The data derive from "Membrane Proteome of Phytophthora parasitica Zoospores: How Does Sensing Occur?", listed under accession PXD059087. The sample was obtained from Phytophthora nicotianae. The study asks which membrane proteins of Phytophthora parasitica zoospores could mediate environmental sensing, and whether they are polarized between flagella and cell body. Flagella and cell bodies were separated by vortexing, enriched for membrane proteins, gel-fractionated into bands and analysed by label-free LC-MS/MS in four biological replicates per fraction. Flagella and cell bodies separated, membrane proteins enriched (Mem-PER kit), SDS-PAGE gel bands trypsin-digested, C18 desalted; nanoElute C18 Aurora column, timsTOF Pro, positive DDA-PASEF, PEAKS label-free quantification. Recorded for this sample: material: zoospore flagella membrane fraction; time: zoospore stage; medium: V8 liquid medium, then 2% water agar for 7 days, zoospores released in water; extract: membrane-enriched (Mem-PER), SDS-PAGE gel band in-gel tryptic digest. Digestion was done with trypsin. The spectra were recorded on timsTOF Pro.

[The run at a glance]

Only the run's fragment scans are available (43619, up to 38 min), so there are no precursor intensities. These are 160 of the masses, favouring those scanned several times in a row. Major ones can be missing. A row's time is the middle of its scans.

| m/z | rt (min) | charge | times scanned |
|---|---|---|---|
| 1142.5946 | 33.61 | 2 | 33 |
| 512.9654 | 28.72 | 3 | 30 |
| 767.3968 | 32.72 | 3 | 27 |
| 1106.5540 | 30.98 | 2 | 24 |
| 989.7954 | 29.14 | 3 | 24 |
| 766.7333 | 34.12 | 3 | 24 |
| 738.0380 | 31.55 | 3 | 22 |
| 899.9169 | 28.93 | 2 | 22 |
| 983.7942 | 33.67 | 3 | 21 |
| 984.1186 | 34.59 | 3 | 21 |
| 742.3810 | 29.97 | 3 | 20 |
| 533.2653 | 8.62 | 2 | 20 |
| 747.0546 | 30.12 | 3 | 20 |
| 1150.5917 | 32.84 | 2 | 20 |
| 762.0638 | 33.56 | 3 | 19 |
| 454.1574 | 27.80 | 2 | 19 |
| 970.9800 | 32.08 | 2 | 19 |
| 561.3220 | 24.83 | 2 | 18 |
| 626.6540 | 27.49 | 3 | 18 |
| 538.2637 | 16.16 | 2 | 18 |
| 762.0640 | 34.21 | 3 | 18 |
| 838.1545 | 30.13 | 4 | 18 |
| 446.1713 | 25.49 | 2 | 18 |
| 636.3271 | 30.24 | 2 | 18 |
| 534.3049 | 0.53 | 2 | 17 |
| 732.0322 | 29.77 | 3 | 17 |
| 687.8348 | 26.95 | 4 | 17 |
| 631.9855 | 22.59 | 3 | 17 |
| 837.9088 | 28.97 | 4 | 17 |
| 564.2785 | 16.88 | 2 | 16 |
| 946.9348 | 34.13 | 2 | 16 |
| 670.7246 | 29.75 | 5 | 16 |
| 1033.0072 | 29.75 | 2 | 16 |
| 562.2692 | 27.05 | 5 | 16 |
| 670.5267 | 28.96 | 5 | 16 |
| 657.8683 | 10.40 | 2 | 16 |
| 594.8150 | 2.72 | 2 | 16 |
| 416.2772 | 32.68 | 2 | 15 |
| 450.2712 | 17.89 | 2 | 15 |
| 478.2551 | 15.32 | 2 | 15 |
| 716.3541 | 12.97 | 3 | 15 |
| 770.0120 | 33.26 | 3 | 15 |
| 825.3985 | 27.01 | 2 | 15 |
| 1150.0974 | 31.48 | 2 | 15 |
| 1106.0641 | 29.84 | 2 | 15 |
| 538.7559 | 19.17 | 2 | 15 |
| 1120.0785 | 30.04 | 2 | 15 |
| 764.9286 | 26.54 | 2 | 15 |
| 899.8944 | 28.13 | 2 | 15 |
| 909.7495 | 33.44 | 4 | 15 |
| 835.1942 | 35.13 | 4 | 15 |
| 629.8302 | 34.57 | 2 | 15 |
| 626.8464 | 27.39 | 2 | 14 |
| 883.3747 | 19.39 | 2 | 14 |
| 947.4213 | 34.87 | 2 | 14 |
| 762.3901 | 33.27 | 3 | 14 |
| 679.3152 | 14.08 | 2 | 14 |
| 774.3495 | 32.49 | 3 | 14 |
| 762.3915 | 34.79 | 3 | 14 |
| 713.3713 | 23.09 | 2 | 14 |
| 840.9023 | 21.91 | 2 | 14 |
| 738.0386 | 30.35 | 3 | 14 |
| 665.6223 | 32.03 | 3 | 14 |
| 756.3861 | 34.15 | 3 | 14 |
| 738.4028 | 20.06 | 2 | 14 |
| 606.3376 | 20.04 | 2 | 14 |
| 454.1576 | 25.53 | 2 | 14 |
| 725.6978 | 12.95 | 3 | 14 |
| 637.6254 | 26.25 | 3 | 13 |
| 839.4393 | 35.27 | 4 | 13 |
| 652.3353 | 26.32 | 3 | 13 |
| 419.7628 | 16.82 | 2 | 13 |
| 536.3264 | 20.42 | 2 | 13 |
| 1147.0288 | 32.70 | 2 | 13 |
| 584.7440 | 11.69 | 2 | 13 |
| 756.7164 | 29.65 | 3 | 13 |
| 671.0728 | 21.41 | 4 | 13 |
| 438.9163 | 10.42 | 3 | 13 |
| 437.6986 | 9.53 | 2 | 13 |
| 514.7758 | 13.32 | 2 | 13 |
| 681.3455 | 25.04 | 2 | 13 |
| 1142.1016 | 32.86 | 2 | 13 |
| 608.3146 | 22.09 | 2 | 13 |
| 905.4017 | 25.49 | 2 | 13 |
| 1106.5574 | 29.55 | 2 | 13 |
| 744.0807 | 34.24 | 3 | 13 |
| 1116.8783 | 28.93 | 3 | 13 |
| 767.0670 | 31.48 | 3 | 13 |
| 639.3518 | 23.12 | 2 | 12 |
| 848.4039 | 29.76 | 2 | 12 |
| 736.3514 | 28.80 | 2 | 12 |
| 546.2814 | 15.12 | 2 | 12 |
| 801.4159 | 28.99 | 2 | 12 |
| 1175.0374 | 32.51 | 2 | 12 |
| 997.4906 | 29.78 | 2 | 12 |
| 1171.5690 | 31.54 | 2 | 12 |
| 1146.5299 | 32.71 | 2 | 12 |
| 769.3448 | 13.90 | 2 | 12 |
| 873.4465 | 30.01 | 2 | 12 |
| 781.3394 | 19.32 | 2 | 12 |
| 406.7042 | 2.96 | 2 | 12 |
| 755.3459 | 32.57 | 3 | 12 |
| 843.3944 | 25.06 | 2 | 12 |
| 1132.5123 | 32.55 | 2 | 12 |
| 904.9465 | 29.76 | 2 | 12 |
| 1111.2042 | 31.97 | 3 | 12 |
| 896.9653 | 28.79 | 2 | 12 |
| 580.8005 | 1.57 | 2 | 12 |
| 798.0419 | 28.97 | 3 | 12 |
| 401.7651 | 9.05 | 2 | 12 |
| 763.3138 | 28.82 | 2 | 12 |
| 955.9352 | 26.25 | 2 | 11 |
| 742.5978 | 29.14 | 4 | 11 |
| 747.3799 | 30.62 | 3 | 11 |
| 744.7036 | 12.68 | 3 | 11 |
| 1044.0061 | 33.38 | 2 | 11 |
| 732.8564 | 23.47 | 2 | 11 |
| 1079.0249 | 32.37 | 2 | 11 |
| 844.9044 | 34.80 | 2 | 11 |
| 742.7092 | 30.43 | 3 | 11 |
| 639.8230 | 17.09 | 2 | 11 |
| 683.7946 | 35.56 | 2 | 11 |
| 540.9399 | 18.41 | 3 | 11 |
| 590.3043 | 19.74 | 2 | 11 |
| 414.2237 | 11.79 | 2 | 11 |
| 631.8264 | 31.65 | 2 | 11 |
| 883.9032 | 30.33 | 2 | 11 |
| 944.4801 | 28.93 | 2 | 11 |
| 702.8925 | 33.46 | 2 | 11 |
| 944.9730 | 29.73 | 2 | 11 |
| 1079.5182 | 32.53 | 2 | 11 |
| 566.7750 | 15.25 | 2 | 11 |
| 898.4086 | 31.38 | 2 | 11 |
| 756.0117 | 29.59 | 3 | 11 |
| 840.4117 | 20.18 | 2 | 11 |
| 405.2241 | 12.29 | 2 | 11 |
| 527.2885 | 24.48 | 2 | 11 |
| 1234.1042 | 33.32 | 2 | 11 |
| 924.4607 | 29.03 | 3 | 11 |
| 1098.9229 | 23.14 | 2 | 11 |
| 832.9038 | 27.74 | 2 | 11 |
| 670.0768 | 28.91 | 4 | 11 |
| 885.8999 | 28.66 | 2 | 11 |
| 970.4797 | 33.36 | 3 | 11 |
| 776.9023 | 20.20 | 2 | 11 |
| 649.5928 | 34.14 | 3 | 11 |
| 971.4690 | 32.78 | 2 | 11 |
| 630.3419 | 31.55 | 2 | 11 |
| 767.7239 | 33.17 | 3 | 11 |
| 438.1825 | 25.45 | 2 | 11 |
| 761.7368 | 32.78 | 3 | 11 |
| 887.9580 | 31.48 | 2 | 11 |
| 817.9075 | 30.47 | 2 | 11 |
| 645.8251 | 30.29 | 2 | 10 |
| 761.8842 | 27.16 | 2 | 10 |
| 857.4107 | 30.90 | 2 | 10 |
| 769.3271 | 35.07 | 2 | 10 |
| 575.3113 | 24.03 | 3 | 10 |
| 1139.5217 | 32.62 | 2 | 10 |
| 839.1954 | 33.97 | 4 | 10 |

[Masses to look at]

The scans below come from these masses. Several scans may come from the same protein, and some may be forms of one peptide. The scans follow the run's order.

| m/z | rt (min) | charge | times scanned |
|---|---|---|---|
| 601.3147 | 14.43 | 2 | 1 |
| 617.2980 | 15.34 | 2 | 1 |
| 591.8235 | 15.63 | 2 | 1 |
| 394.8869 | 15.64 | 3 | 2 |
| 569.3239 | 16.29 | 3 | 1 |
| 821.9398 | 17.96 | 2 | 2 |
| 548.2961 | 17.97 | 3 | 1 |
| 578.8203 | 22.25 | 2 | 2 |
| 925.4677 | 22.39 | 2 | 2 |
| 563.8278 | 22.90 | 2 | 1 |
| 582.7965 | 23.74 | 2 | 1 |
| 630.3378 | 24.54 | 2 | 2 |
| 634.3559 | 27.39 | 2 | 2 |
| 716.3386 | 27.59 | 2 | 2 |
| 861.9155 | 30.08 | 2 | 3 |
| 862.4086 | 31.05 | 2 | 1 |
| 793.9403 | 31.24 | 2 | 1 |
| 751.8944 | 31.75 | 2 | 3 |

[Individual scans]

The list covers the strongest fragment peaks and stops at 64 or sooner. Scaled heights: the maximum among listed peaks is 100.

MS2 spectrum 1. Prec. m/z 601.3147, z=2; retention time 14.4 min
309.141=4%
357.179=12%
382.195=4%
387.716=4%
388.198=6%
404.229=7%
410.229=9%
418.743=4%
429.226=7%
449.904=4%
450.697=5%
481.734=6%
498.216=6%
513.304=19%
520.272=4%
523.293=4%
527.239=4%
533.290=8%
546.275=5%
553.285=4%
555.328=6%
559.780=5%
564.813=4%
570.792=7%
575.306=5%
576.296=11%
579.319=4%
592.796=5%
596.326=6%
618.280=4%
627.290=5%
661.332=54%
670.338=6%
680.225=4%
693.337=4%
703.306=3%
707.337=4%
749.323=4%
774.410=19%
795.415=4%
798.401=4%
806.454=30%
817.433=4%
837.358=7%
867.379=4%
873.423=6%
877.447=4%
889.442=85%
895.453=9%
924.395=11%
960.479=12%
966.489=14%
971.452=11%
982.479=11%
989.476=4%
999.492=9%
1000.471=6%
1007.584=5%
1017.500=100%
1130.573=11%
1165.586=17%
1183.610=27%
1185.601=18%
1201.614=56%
Labelled peaks:
- y3, 404.229
- y5, 661.332
- y6, 774.410
- y6^2, 387.716
- y7, 889.442
- y8, 960.479
- y9, 1017.500
- y10, 1130.573
- b7, 670.338
- b8, 798.401
- y9-H2O, 999.492
- y9-NH3, 1000.471
- b6-H2O, 523.293
- precursor-NH3^2, 592.796
- internal-LGAD, 357.179
Assignment: ALGADLEQTQR
Certainty: 99%
Alternatives: none
Protein: VPS9 domain-containing protein (L914_07983, W2NF85)

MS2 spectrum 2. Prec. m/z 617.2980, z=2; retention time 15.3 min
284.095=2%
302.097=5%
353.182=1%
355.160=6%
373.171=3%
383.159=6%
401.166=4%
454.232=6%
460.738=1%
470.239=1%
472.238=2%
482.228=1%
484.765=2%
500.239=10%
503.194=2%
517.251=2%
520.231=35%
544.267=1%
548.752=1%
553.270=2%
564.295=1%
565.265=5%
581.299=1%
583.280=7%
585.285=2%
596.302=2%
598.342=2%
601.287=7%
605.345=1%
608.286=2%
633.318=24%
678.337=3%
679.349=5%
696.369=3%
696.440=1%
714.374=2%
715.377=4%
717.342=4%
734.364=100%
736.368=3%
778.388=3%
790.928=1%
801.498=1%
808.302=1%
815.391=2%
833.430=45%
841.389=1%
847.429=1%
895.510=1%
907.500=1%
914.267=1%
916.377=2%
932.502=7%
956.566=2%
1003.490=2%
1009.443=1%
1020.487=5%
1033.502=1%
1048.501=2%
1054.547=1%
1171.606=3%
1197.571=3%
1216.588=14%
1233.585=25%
Labelled peaks:
- y4, 520.231
- y5, 633.318
- y6, 734.364
- y7, 833.430
- y8, 932.502
- b3, 302.097
- b4, 401.166
- b5, 500.239
- b6, 601.287
- b7, 714.374
- y4-NH3, 503.194
- y6-NH3, 717.342
- y10-NH3^2, 544.267
- b4-H2O, 383.159
- b5-H2O, 482.228
- b6-H2O, 583.280
- b7-H2O, 696.369
- a4, 373.171
- precursor-H2O^2, 608.286
Assignment: EGDVVTIGQC(cam)R
Certainty: 99%
Alternatives: none
Protein: Thioredoxin (AM588_10006093, A0A0W8DJF3)

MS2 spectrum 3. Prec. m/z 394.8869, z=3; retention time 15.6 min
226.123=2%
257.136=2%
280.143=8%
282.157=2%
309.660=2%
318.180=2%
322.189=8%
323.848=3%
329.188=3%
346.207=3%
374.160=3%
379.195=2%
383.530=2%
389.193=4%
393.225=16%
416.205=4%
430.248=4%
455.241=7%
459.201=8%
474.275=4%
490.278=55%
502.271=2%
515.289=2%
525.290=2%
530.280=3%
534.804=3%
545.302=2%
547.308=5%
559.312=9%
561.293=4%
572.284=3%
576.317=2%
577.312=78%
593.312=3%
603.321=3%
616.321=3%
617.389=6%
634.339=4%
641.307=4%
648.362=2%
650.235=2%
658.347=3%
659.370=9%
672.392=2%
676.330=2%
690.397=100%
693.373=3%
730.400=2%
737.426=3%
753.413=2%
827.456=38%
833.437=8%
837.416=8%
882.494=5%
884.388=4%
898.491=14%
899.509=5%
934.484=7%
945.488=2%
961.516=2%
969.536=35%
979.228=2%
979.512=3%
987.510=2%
Labelled peaks:
- y2, 322.189
- y3, 393.225
- y4, 490.278
- y5, 577.312
- y6, 690.397
- y7, 827.456
- y8, 898.491
- y9, 969.536
- y9^3, 323.848
- y10^2, 534.804
- b7, 693.373
- y6-H2O, 672.392
- internal-AAH, 280.143
Assignment: NVAAHLSPAFR
Certainty: 99%
Alternatives: none
Protein: Thioredoxin (AM588_10006093, A0A0W8DJF3)

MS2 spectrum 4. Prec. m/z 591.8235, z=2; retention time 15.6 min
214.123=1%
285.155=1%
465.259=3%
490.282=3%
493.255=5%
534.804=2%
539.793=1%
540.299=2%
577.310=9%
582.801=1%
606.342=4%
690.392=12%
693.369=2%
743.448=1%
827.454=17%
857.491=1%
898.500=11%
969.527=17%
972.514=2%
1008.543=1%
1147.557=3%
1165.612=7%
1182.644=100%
Same neutral mass as scan 3, at another charge and at about the same time. The peaks in common include that scan's b7, y4, y5, y6, y7, y8, y9 and y10^2.
Labelled peaks:
- y4, 490.282
- y5, 577.310
- y6, 690.392
- y7, 827.454
- y8, 898.500
- y9, 969.527
- y10^2, 534.804
- b3, 285.155
- b5, 493.255
- b6, 606.342
- b7, 693.369
- b10, 1008.543
- a5, 465.259
- precursor, 1182.644
Assignment: NVAAHLSPAFR
Certainty: 99%
Alternatives: none
Protein: Thioredoxin (AM588_10006093, A0A0W8DJF3)

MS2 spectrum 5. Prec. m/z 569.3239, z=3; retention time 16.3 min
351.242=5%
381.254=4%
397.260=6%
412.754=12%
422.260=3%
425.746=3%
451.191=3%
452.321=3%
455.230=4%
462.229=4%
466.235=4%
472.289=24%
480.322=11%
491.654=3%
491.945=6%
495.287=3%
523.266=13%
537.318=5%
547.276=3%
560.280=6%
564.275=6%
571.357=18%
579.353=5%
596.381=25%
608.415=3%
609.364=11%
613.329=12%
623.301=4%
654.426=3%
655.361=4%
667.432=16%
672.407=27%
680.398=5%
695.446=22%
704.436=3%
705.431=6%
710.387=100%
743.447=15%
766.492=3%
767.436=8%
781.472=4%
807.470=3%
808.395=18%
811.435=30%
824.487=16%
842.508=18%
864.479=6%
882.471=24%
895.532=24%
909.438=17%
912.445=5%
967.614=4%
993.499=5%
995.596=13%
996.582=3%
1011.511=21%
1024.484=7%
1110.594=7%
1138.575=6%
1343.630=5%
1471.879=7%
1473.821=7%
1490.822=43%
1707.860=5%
Labelled peaks:
- y3, 397.260
- y5, 613.329
- y6, 710.387
- y7, 811.435
- y8, 882.471
- y9, 1011.511
- y10, 1110.594
- y14, 1490.822
- b6, 596.381
- b7, 695.446
- b8, 824.487
- b8^2, 412.754
- b9, 895.532
- b10, 996.582
- b13^2, 655.361
- y8-H2O, 864.479
- y9-H2O, 993.499
- y10-NH3^2, 547.276
- y14-NH3, 1473.821
- b6-NH3, 579.353
- b8-NH3, 807.470
- internal-PIGI, 381.254
- internal-PIGIV, 480.322
- internal-PIGIVE, 609.364
Assignment: SKPIGIVEATPDTHIK
Certainty: 99%
Alternatives: none
Protein: serine C-palmitoyltransferase (AM587_10008699, A0A0W8BVZ1)

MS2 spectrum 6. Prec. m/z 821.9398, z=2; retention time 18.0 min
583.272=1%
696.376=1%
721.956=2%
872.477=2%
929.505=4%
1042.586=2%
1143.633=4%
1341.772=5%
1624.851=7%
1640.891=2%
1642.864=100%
Compared with scan 2, the neutral mass is about 409.28 Da heavier. Moved by the same mass: scan 2's y4 to 929.505 (y8 here), y5 to 1042.586 (y9 here), y6 to 1143.633 (y10 here), y8 to 1341.772 (y12 here).
Labelled peaks:
- y7, 872.477
- y8, 929.505
- y9, 1042.586
- y10, 1143.633
- y12, 1341.772
- b6-H2O, 583.272
- precursor, 1642.864
Assignment: EGDVVTIGQC(cam)RPLAK
Certainty: 90%
Alternatives: none
Protein: Thioredoxin (AM588_10006093, A0A0W8DJF3)

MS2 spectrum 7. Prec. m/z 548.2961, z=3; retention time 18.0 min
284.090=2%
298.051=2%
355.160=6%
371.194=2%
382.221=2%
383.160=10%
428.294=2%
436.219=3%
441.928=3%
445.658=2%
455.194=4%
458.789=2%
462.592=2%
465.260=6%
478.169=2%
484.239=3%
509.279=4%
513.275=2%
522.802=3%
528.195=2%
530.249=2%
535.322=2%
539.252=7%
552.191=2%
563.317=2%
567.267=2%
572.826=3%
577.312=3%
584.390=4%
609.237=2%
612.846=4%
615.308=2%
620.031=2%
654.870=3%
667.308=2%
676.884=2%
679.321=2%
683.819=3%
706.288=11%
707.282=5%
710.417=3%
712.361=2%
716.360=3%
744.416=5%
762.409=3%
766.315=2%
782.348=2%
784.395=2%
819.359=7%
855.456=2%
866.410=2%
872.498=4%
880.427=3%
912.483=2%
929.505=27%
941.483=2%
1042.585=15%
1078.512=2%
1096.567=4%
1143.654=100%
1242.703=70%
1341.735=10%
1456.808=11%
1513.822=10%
Against scan 2, this peptide measures about 409.29 Da heavier. Shifted by that mass: that scan's y4 to 929.505 (y8 here), y5 to 1042.585 (y9 here), y7 to 1242.703 (y11 here).
Labelled peaks:
- y4, 428.294
- y5, 584.390
- y6, 744.416
- y8, 929.505
- y8^2, 465.260
- y9, 1042.585
- y11, 1242.703
- y13, 1456.808
- y14, 1513.822
- y7-NH3, 855.456
- y8-NH3, 912.483
- y9-NH3^2, 513.275
- y10-H2O^2, 563.317
- y11-H2O^2, 612.846
- b3-H2O, 284.090
- b4-H2O, 383.160
- internal-GDVV, 371.194
Assignment: EGDVVTIGQC(cam)RPLAK
Certainty: 99%
Alternatives: none
Protein: Thioredoxin (AM588_10006093, A0A0W8DJF3)

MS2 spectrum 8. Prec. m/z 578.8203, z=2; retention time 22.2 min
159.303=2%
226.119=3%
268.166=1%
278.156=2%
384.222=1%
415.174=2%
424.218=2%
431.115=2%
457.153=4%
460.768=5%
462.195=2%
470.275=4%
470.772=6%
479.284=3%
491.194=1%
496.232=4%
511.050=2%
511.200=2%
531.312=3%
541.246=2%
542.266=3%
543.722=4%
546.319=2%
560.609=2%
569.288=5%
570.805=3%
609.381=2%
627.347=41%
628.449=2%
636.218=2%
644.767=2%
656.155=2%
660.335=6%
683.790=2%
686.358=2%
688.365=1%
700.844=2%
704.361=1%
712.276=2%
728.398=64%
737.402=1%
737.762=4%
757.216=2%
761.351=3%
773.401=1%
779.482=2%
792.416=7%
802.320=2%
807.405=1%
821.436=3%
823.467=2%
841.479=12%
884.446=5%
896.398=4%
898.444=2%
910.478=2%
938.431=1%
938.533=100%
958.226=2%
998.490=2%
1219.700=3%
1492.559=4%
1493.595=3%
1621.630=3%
Labelled peaks:
- y7, 728.398
- y8, 841.479
- y9, 938.533
- b6, 627.347
- y8-H2O, 823.467
- y9-H2O^2, 460.768
- internal-PQ, 226.119
- internal-TPPQ, 424.218
Assignment: AFPITPPQASK
Certainty: 65%
Alternatives: other (35%)
Protein: Uncharacterized protein (L914_09588, W2IXK3), if the peptide is right

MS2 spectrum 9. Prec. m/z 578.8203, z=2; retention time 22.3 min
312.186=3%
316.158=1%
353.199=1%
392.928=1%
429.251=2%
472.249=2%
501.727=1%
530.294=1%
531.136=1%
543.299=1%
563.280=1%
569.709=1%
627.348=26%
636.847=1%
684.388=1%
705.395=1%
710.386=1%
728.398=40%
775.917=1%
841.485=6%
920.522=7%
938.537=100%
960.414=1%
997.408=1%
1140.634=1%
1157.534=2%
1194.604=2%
Labelled peaks:
- y7, 728.398
- y8, 841.485
- y9, 938.537
- y10^2, 543.299
- b4, 429.251
- b5, 530.294
- b6, 627.348
- y7-H2O, 710.386
- y9-H2O, 920.522
Assignment: AFPITPPQASK
Certainty: 99%
Alternatives: none
Protein: Uncharacterized protein (L914_09588, W2IXK3)

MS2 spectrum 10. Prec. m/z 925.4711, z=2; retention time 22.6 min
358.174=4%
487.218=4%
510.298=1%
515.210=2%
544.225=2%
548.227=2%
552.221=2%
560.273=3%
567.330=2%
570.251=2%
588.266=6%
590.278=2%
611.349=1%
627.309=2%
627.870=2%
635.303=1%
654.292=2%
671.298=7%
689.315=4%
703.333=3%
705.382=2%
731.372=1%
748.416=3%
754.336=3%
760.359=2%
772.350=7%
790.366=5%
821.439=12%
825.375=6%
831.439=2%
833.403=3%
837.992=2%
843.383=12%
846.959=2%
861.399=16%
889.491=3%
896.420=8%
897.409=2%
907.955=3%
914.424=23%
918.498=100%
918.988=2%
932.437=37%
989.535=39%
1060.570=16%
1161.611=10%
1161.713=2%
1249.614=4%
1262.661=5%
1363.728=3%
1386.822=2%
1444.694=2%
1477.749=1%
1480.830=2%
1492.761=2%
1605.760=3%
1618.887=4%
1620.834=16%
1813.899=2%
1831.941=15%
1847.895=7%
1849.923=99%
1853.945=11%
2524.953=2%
Labelled peaks:
- y4, 510.298
- y7, 821.439
- y8, 918.498
- y9, 989.535
- y10, 1060.570
- y11, 1161.611
- y12, 1262.661
- y13, 1363.728
- y14, 1492.761
- y15, 1620.834
- b3, 358.174
- b4, 487.218
- b5, 588.266
- b6, 689.315
- b7, 790.366
- b8, 861.399
- b9, 932.437
- b5-H2O, 570.251
- b6-H2O, 671.298
- b7-H2O, 772.350
- b8-H2O, 843.383
- b9-H2O, 914.424
- a5, 560.273
- a8, 833.403
- precursor, 1849.923
Assignment: TQQETTTAAPPVDYSLK
Certainty: 99%
Alternatives: none
Protein: NECAP PHear domain-containing protein (L914_11242, W2GJZ6)

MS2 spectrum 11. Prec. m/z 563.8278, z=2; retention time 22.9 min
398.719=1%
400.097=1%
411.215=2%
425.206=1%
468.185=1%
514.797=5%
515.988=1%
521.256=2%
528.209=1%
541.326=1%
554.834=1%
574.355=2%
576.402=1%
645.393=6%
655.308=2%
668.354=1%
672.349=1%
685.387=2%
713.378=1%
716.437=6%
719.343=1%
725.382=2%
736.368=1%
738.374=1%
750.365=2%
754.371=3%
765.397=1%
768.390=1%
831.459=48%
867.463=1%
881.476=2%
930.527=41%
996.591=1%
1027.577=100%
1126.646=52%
Labelled peaks:
- y5, 574.355
- y6, 645.393
- y7, 716.437
- y8, 831.459
- y9, 930.527
- y10, 1027.577
- b8, 754.371
- b9, 867.463
- b8-H2O, 736.368
- precursor, 1126.646
Assignment: VPVDAANSLIK
Certainty: 99%
Alternatives: none
Protein: Guanylyl cyclase inhibitory protein (AM588_10010354, A0A0W8DA49)

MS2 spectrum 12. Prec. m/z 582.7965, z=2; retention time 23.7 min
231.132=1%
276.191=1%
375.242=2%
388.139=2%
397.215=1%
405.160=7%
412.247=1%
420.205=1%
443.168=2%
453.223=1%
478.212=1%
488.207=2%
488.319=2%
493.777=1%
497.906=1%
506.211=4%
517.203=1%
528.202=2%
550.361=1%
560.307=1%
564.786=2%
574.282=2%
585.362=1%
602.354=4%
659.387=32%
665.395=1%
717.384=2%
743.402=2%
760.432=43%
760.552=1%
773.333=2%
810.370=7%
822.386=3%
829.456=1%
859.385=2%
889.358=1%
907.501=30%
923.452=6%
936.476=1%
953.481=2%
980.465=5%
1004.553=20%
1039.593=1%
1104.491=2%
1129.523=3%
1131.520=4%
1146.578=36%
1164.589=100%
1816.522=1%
Labelled peaks:
- y4, 488.319
- y6, 659.387
- y7, 760.432
- y8, 907.501
- y9, 1004.553
- b3, 405.160
- b4, 506.211
- y7-NH3, 743.402
- y9-H2O^2, 493.777
- b7-NH3, 773.333
- b8-H2O, 859.385
- a4, 478.212
- precursor-NH3^2, 574.282
- precursor, 1164.589
Assignment: C(cam)PFTGNISIR
Certainty: 99%
Alternatives: none
Protein: Thioredoxin (AM588_10006093, A0A0W8DJF3)

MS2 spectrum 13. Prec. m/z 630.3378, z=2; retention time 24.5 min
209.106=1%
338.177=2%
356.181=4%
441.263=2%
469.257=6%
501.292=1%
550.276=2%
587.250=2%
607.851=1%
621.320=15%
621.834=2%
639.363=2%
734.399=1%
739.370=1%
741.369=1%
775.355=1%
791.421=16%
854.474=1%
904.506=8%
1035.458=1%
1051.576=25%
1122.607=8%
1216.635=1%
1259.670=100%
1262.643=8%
Labelled peaks:
- y4, 550.276
- y5, 621.320
- y6, 734.399
- y7, 791.421
- y8, 904.506
- y9, 1051.576
- y10, 1122.607
- b2, 209.106
- b4, 469.257
- b6, 639.363
- a4, 441.263
- precursor-NH3^2, 621.834
- precursor, 1259.670
Assignment: HAFIGIAFNNR
Certainty: 99%
Alternatives: none
Protein: NECAP PHear domain-containing protein (L914_11242, W2GJZ6)

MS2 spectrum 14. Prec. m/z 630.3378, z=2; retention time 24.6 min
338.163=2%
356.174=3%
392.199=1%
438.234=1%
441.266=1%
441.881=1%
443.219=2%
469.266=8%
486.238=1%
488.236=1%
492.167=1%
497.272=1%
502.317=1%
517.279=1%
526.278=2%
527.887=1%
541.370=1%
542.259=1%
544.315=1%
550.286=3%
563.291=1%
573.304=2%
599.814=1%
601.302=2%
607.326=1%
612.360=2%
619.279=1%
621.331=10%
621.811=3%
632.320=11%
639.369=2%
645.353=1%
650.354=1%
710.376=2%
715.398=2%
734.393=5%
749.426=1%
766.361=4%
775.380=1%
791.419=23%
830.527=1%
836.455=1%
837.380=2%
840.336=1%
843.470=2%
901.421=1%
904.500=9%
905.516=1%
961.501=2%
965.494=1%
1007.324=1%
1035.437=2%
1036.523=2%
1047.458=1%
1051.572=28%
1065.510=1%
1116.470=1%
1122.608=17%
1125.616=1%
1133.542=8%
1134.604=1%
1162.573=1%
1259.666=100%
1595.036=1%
The same precursor as scan 13 and at about the same time. Recurring here: scan 13's b6, y6, y7, y8, y9 and y10.
Labelled peaks:
- y6, 734.393
- y7, 791.419
- y8, 904.500
- y9, 1051.572
- y10, 1122.608
- b3, 356.174
- b5, 526.278
- b6, 639.369
- b3-H2O, 338.163
- precursor-H2O^2, 621.331
- precursor, 1259.666
Assignment: HAFIGIAFNNR
Certainty: 99%
Alternatives: none
Protein: NECAP PHear domain-containing protein (L914_11242, W2GJZ6)

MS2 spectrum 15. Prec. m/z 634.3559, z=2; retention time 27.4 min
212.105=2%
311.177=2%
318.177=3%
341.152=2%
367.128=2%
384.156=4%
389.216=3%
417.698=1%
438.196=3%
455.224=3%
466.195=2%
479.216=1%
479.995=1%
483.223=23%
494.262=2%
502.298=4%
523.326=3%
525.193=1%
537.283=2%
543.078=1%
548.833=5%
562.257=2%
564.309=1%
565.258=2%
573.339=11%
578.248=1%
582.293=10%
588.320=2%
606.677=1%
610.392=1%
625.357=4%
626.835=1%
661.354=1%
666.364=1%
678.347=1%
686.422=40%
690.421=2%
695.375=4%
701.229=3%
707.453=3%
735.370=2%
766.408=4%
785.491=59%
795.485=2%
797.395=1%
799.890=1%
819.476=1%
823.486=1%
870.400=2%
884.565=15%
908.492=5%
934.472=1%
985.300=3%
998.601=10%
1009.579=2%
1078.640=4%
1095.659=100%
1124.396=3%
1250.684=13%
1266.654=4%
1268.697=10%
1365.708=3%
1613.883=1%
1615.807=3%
Labelled peaks:
- y3, 318.177
- y4, 389.216
- y5, 502.298
- y6, 573.339
- y7, 686.422
- y8, 785.491
- y9, 884.565
- y10, 998.601
- y11, 1095.659
- b4, 384.156
- b5, 483.223
- b6, 582.293
- b7, 695.375
- b8, 766.408
- y11-NH3, 1078.640
- b4-NH3, 367.128
- b5-NH3, 466.195
- b6-NH3, 565.258
- b7-NH3, 678.347
- a5, 455.224
- precursor-H2O^2, 625.357
- internal-PN, 212.105
- internal-PNVVI, 523.326
Assignment: GDPNVVIALAGNK
Certainty: 99%
Alternatives: none
Protein: Uncharacterized protein (L914_09588, W2IXK3)

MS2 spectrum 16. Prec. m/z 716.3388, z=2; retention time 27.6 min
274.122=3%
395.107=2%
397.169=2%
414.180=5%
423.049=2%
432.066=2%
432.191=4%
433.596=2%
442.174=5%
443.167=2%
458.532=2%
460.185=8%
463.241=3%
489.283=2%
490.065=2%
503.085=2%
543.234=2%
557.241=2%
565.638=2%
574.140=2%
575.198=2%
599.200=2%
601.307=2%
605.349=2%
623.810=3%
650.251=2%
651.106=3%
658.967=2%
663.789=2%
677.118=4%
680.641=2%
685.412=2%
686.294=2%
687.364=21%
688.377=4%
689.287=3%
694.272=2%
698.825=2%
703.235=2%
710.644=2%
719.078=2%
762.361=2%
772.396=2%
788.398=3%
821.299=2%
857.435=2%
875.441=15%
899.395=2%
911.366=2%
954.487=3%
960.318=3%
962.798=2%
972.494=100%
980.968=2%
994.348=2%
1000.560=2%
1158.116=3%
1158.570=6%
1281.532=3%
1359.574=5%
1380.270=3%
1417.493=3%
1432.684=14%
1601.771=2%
Labelled peaks:
- y6, 687.364
- y7, 788.398
- y8, 875.441
- y9, 972.494
- y10, 1158.570
- b4, 460.185
- b5, 557.241
- y8-H2O, 857.435
- y9-H2O, 954.487
- b4-H2O, 442.174
- a4, 432.191
- internal-SW, 274.122
Assignment: ADSWPSTPAWTGR
Certainty: 90%
Alternatives: none
Protein: NECAP PHear domain-containing protein (L914_11242, W2GJZ6)

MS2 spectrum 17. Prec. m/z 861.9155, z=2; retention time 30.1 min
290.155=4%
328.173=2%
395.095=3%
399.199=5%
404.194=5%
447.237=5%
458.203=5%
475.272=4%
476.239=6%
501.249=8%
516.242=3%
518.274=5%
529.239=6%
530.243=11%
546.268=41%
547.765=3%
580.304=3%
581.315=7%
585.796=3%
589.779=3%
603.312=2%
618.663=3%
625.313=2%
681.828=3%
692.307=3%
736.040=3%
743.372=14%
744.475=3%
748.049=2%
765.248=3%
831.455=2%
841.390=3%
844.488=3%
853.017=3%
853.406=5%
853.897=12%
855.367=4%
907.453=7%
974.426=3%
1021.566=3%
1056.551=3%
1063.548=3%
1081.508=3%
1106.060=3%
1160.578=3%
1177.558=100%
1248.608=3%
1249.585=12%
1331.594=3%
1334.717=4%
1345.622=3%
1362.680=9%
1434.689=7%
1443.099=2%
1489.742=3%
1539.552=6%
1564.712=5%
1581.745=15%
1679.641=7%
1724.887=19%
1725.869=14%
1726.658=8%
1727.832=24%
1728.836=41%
Labelled peaks:
- y4, 580.304
- y5, 743.372
- y9, 1177.558
- y10, 1248.608
- y11^2, 681.828
- b3, 290.155
- b6, 546.268
- y11-NH3, 1345.622
- b5-NH3, 458.203
- b6-NH3, 529.239
- b7-H2O, 625.313
- a6, 518.274
- precursor-NH3^2, 853.406
- internal-AFAN, 404.194
Assignment: AAFANAPSSYYEYIR
Certainty: 90%
Alternatives: none
Protein: serine C-palmitoyltransferase (AM587_10008699, A0A0W8BVZ1)

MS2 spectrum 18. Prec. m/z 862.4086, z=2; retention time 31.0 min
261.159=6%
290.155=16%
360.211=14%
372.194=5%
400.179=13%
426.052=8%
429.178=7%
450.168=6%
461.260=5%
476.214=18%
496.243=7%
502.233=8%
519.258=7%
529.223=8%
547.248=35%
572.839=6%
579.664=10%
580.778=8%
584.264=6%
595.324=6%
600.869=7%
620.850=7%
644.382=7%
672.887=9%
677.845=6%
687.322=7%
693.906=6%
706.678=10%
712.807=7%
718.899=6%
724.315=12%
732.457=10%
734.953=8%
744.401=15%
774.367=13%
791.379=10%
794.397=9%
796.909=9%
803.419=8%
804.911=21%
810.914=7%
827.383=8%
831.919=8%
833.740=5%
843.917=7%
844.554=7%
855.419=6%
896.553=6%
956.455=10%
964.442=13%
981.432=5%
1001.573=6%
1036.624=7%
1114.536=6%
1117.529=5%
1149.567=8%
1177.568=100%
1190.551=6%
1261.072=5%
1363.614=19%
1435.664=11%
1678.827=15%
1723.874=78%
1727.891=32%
Compared with scan 17, this peptide measures about 0.99 Da heavier. Recurring here: scan 17's b3 and y9. Shifted by that mass: that scan's b6 to 547.248.
Labelled peaks:
- y9, 1177.568
- y11, 1363.614
- y13^2, 791.379
- b3, 290.155
- b5, 476.214
- b6, 547.248
- b10, 981.432
- y9-NH3^2, 580.778
- a6, 519.258
Assignment: AAFAN(deam)APSSYYEYIR
Certainty: 60%
Alternatives: other (40%)
Protein: serine C-palmitoyltransferase (AM587_10008699, A0A0W8BVZ1), if the peptide is right

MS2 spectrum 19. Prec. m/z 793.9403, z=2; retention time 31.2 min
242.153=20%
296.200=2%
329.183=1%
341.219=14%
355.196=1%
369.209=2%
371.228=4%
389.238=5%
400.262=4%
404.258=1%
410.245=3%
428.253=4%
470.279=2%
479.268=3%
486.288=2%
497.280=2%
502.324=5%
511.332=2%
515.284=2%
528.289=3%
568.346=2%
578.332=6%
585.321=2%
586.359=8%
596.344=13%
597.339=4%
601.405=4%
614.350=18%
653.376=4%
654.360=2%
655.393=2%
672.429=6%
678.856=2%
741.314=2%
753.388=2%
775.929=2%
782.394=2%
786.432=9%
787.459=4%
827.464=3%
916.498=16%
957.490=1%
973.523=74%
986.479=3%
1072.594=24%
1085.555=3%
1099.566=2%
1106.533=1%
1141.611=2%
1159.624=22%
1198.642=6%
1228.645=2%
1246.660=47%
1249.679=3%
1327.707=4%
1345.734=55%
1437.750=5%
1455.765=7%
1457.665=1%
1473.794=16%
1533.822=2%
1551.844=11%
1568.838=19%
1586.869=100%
Labelled peaks:
- y3, 389.238
- y4, 502.324
- y6, 672.429
- y7, 787.459
- y8, 916.498
- y9, 973.523
- y10, 1072.594
- y11, 1159.624
- y12, 1246.660
- y13, 1345.734
- y14, 1473.794
- b2, 242.153
- b3, 341.219
- b4, 428.253
- b5, 515.284
- b6, 614.350
- b10, 986.479
- b11, 1085.555
- b12, 1198.642
- y3-H2O, 371.228
- y6-NH3, 655.393
- y10-NH3^2, 528.289
- y11-H2O, 1141.611
- y12-H2O, 1228.645
- y13-H2O, 1327.707
- y14-H2O, 1455.765
- b4-H2O, 410.245
- b5-H2O, 497.280
- b6-H2O, 596.344
- b8-H2O, 782.394
- a6, 586.359
- precursor, 1586.869
Assignment: LQVSSVGEDAVIELK
Certainty: 99%
Alternatives: none
Protein: NECAP PHear domain-containing protein (L914_11242, W2GJZ6)

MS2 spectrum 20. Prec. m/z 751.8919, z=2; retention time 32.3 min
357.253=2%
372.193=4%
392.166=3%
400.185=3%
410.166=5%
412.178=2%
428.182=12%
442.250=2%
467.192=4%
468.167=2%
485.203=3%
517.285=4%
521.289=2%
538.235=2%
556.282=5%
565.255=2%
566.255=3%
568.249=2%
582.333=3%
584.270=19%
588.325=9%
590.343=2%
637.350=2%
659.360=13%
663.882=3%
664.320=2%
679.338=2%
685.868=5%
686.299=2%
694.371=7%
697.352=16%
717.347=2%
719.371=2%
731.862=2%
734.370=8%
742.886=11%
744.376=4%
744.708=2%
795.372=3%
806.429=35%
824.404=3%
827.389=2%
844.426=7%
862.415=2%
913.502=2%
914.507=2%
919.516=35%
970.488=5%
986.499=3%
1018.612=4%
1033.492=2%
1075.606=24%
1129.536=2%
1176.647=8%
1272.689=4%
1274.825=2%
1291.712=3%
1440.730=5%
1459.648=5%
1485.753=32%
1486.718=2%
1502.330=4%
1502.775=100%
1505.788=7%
Labelled peaks:
- y3, 357.253
- y4, 517.285
- y5, 588.325
- y6, 659.360
- y7, 806.429
- y8, 919.516
- y10, 1075.606
- y11, 1176.647
- b4, 428.182
- b5, 485.203
- b6, 584.270
- b7, 697.352
- b8, 844.426
- b10, 986.499
- y12-H2O, 1272.689
- y13-NH3^2, 685.868
- b4-H2O, 410.166
- b5-H2O, 467.192
- b6-H2O, 566.255
- a4, 400.185
- precursor-H2O^2, 742.886
- precursor, 1502.775
- internal-NTGV, 372.193
- internal-PNTGVL, 582.333
Assignment: DPNTGVLFAAC(cam)PIK
Certainty: 99%
Alternatives: none
Protein: NECAP PHear domain-containing protein (L914_11242, W2GJZ6)

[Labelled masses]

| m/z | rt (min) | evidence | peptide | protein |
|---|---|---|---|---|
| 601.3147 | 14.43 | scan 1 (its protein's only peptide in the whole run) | ALGADLEQTQR | VPS9 domain-containing protein (W2NF85) (rests on one peptide) |
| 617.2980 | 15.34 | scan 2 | EGDVVTIGQC(cam)R | Thioredoxin (A0A0W8DJF3) |
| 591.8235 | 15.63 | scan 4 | NVAAHLSPAFR | Thioredoxin (A0A0W8DJF3) |
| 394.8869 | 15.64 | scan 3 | NVAAHLSPAFR | Thioredoxin (A0A0W8DJF3) |
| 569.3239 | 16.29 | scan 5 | SKPIGIVEATPDTHIK | serine C-palmitoyltransferase (A0A0W8BVZ1) |
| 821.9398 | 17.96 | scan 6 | EGDVVTIGQC(cam)RPLAK | Thioredoxin (A0A0W8DJF3) |
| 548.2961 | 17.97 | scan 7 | EGDVVTIGQC(cam)RPLAK | Thioredoxin (A0A0W8DJF3) |
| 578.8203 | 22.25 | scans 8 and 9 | AFPITPPQASK | Uncharacterized protein (W2IXK3) |
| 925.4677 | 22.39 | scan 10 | TQQETTTAAPPVDYSLK | NECAP PHear domain-containing protein (W2GJZ6) |
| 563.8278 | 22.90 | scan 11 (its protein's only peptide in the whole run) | VPVDAANSLIK | Guanylyl cyclase inhibitory protein (A0A0W8DA49) (rests on one peptide) |
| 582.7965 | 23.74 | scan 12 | C(cam)PFTGNISIR | Thioredoxin (A0A0W8DJF3) |
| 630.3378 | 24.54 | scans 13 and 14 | HAFIGIAFNNR | NECAP PHear domain-containing protein (W2GJZ6) |
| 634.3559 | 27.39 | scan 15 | GDPNVVIALAGNK | Uncharacterized protein (W2IXK3) |
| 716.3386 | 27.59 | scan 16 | ADSWPSTPAWTGR | NECAP PHear domain-containing protein (W2GJZ6) |
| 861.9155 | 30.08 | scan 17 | AAFANAPSSYYEYIR | serine C-palmitoyltransferase (A0A0W8BVZ1) |
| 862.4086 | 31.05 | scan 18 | AAFAN(deam)APSSYYEYIR (uncertain) | serine C-palmitoyltransferase (A0A0W8BVZ1), if the peptide is right |
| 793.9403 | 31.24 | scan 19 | LQVSSVGEDAVIELK | NECAP PHear domain-containing protein (W2GJZ6) |
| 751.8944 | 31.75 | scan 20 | DPNTGVLFAAC(cam)PIK | NECAP PHear domain-containing protein (W2GJZ6) |

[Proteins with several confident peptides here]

- Scans 2, 3, 4, 6, 7 and 12: 4 peptides of Thioredoxin (AM588_10006093, A0A0W8DJF3). These scans cover residues 117-126, 165-175 and 178-192 of its 219 residues.
- Scans 5 and 17: 2 peptides of serine C-palmitoyltransferase (AM587_10008699, A0A0W8BVZ1). These scans cover residues 26-40 and 107-122 of its 533 residues. Scan 18 may belong here too.
- Scans 9 and 15: 2 peptides of Uncharacterized protein (L914_09588, W2IXK3). These scans cover residues 111-123 and 181-191 of its 197 residues. Scan 8 may belong here too.
- Scans 10, 13, 14, 16, 19 and 20: 5 peptides of NECAP PHear domain-containing protein (L914_11242, W2GJZ6). These scans cover residues 32-73, 102-112 and 134-150 of its 212 residues.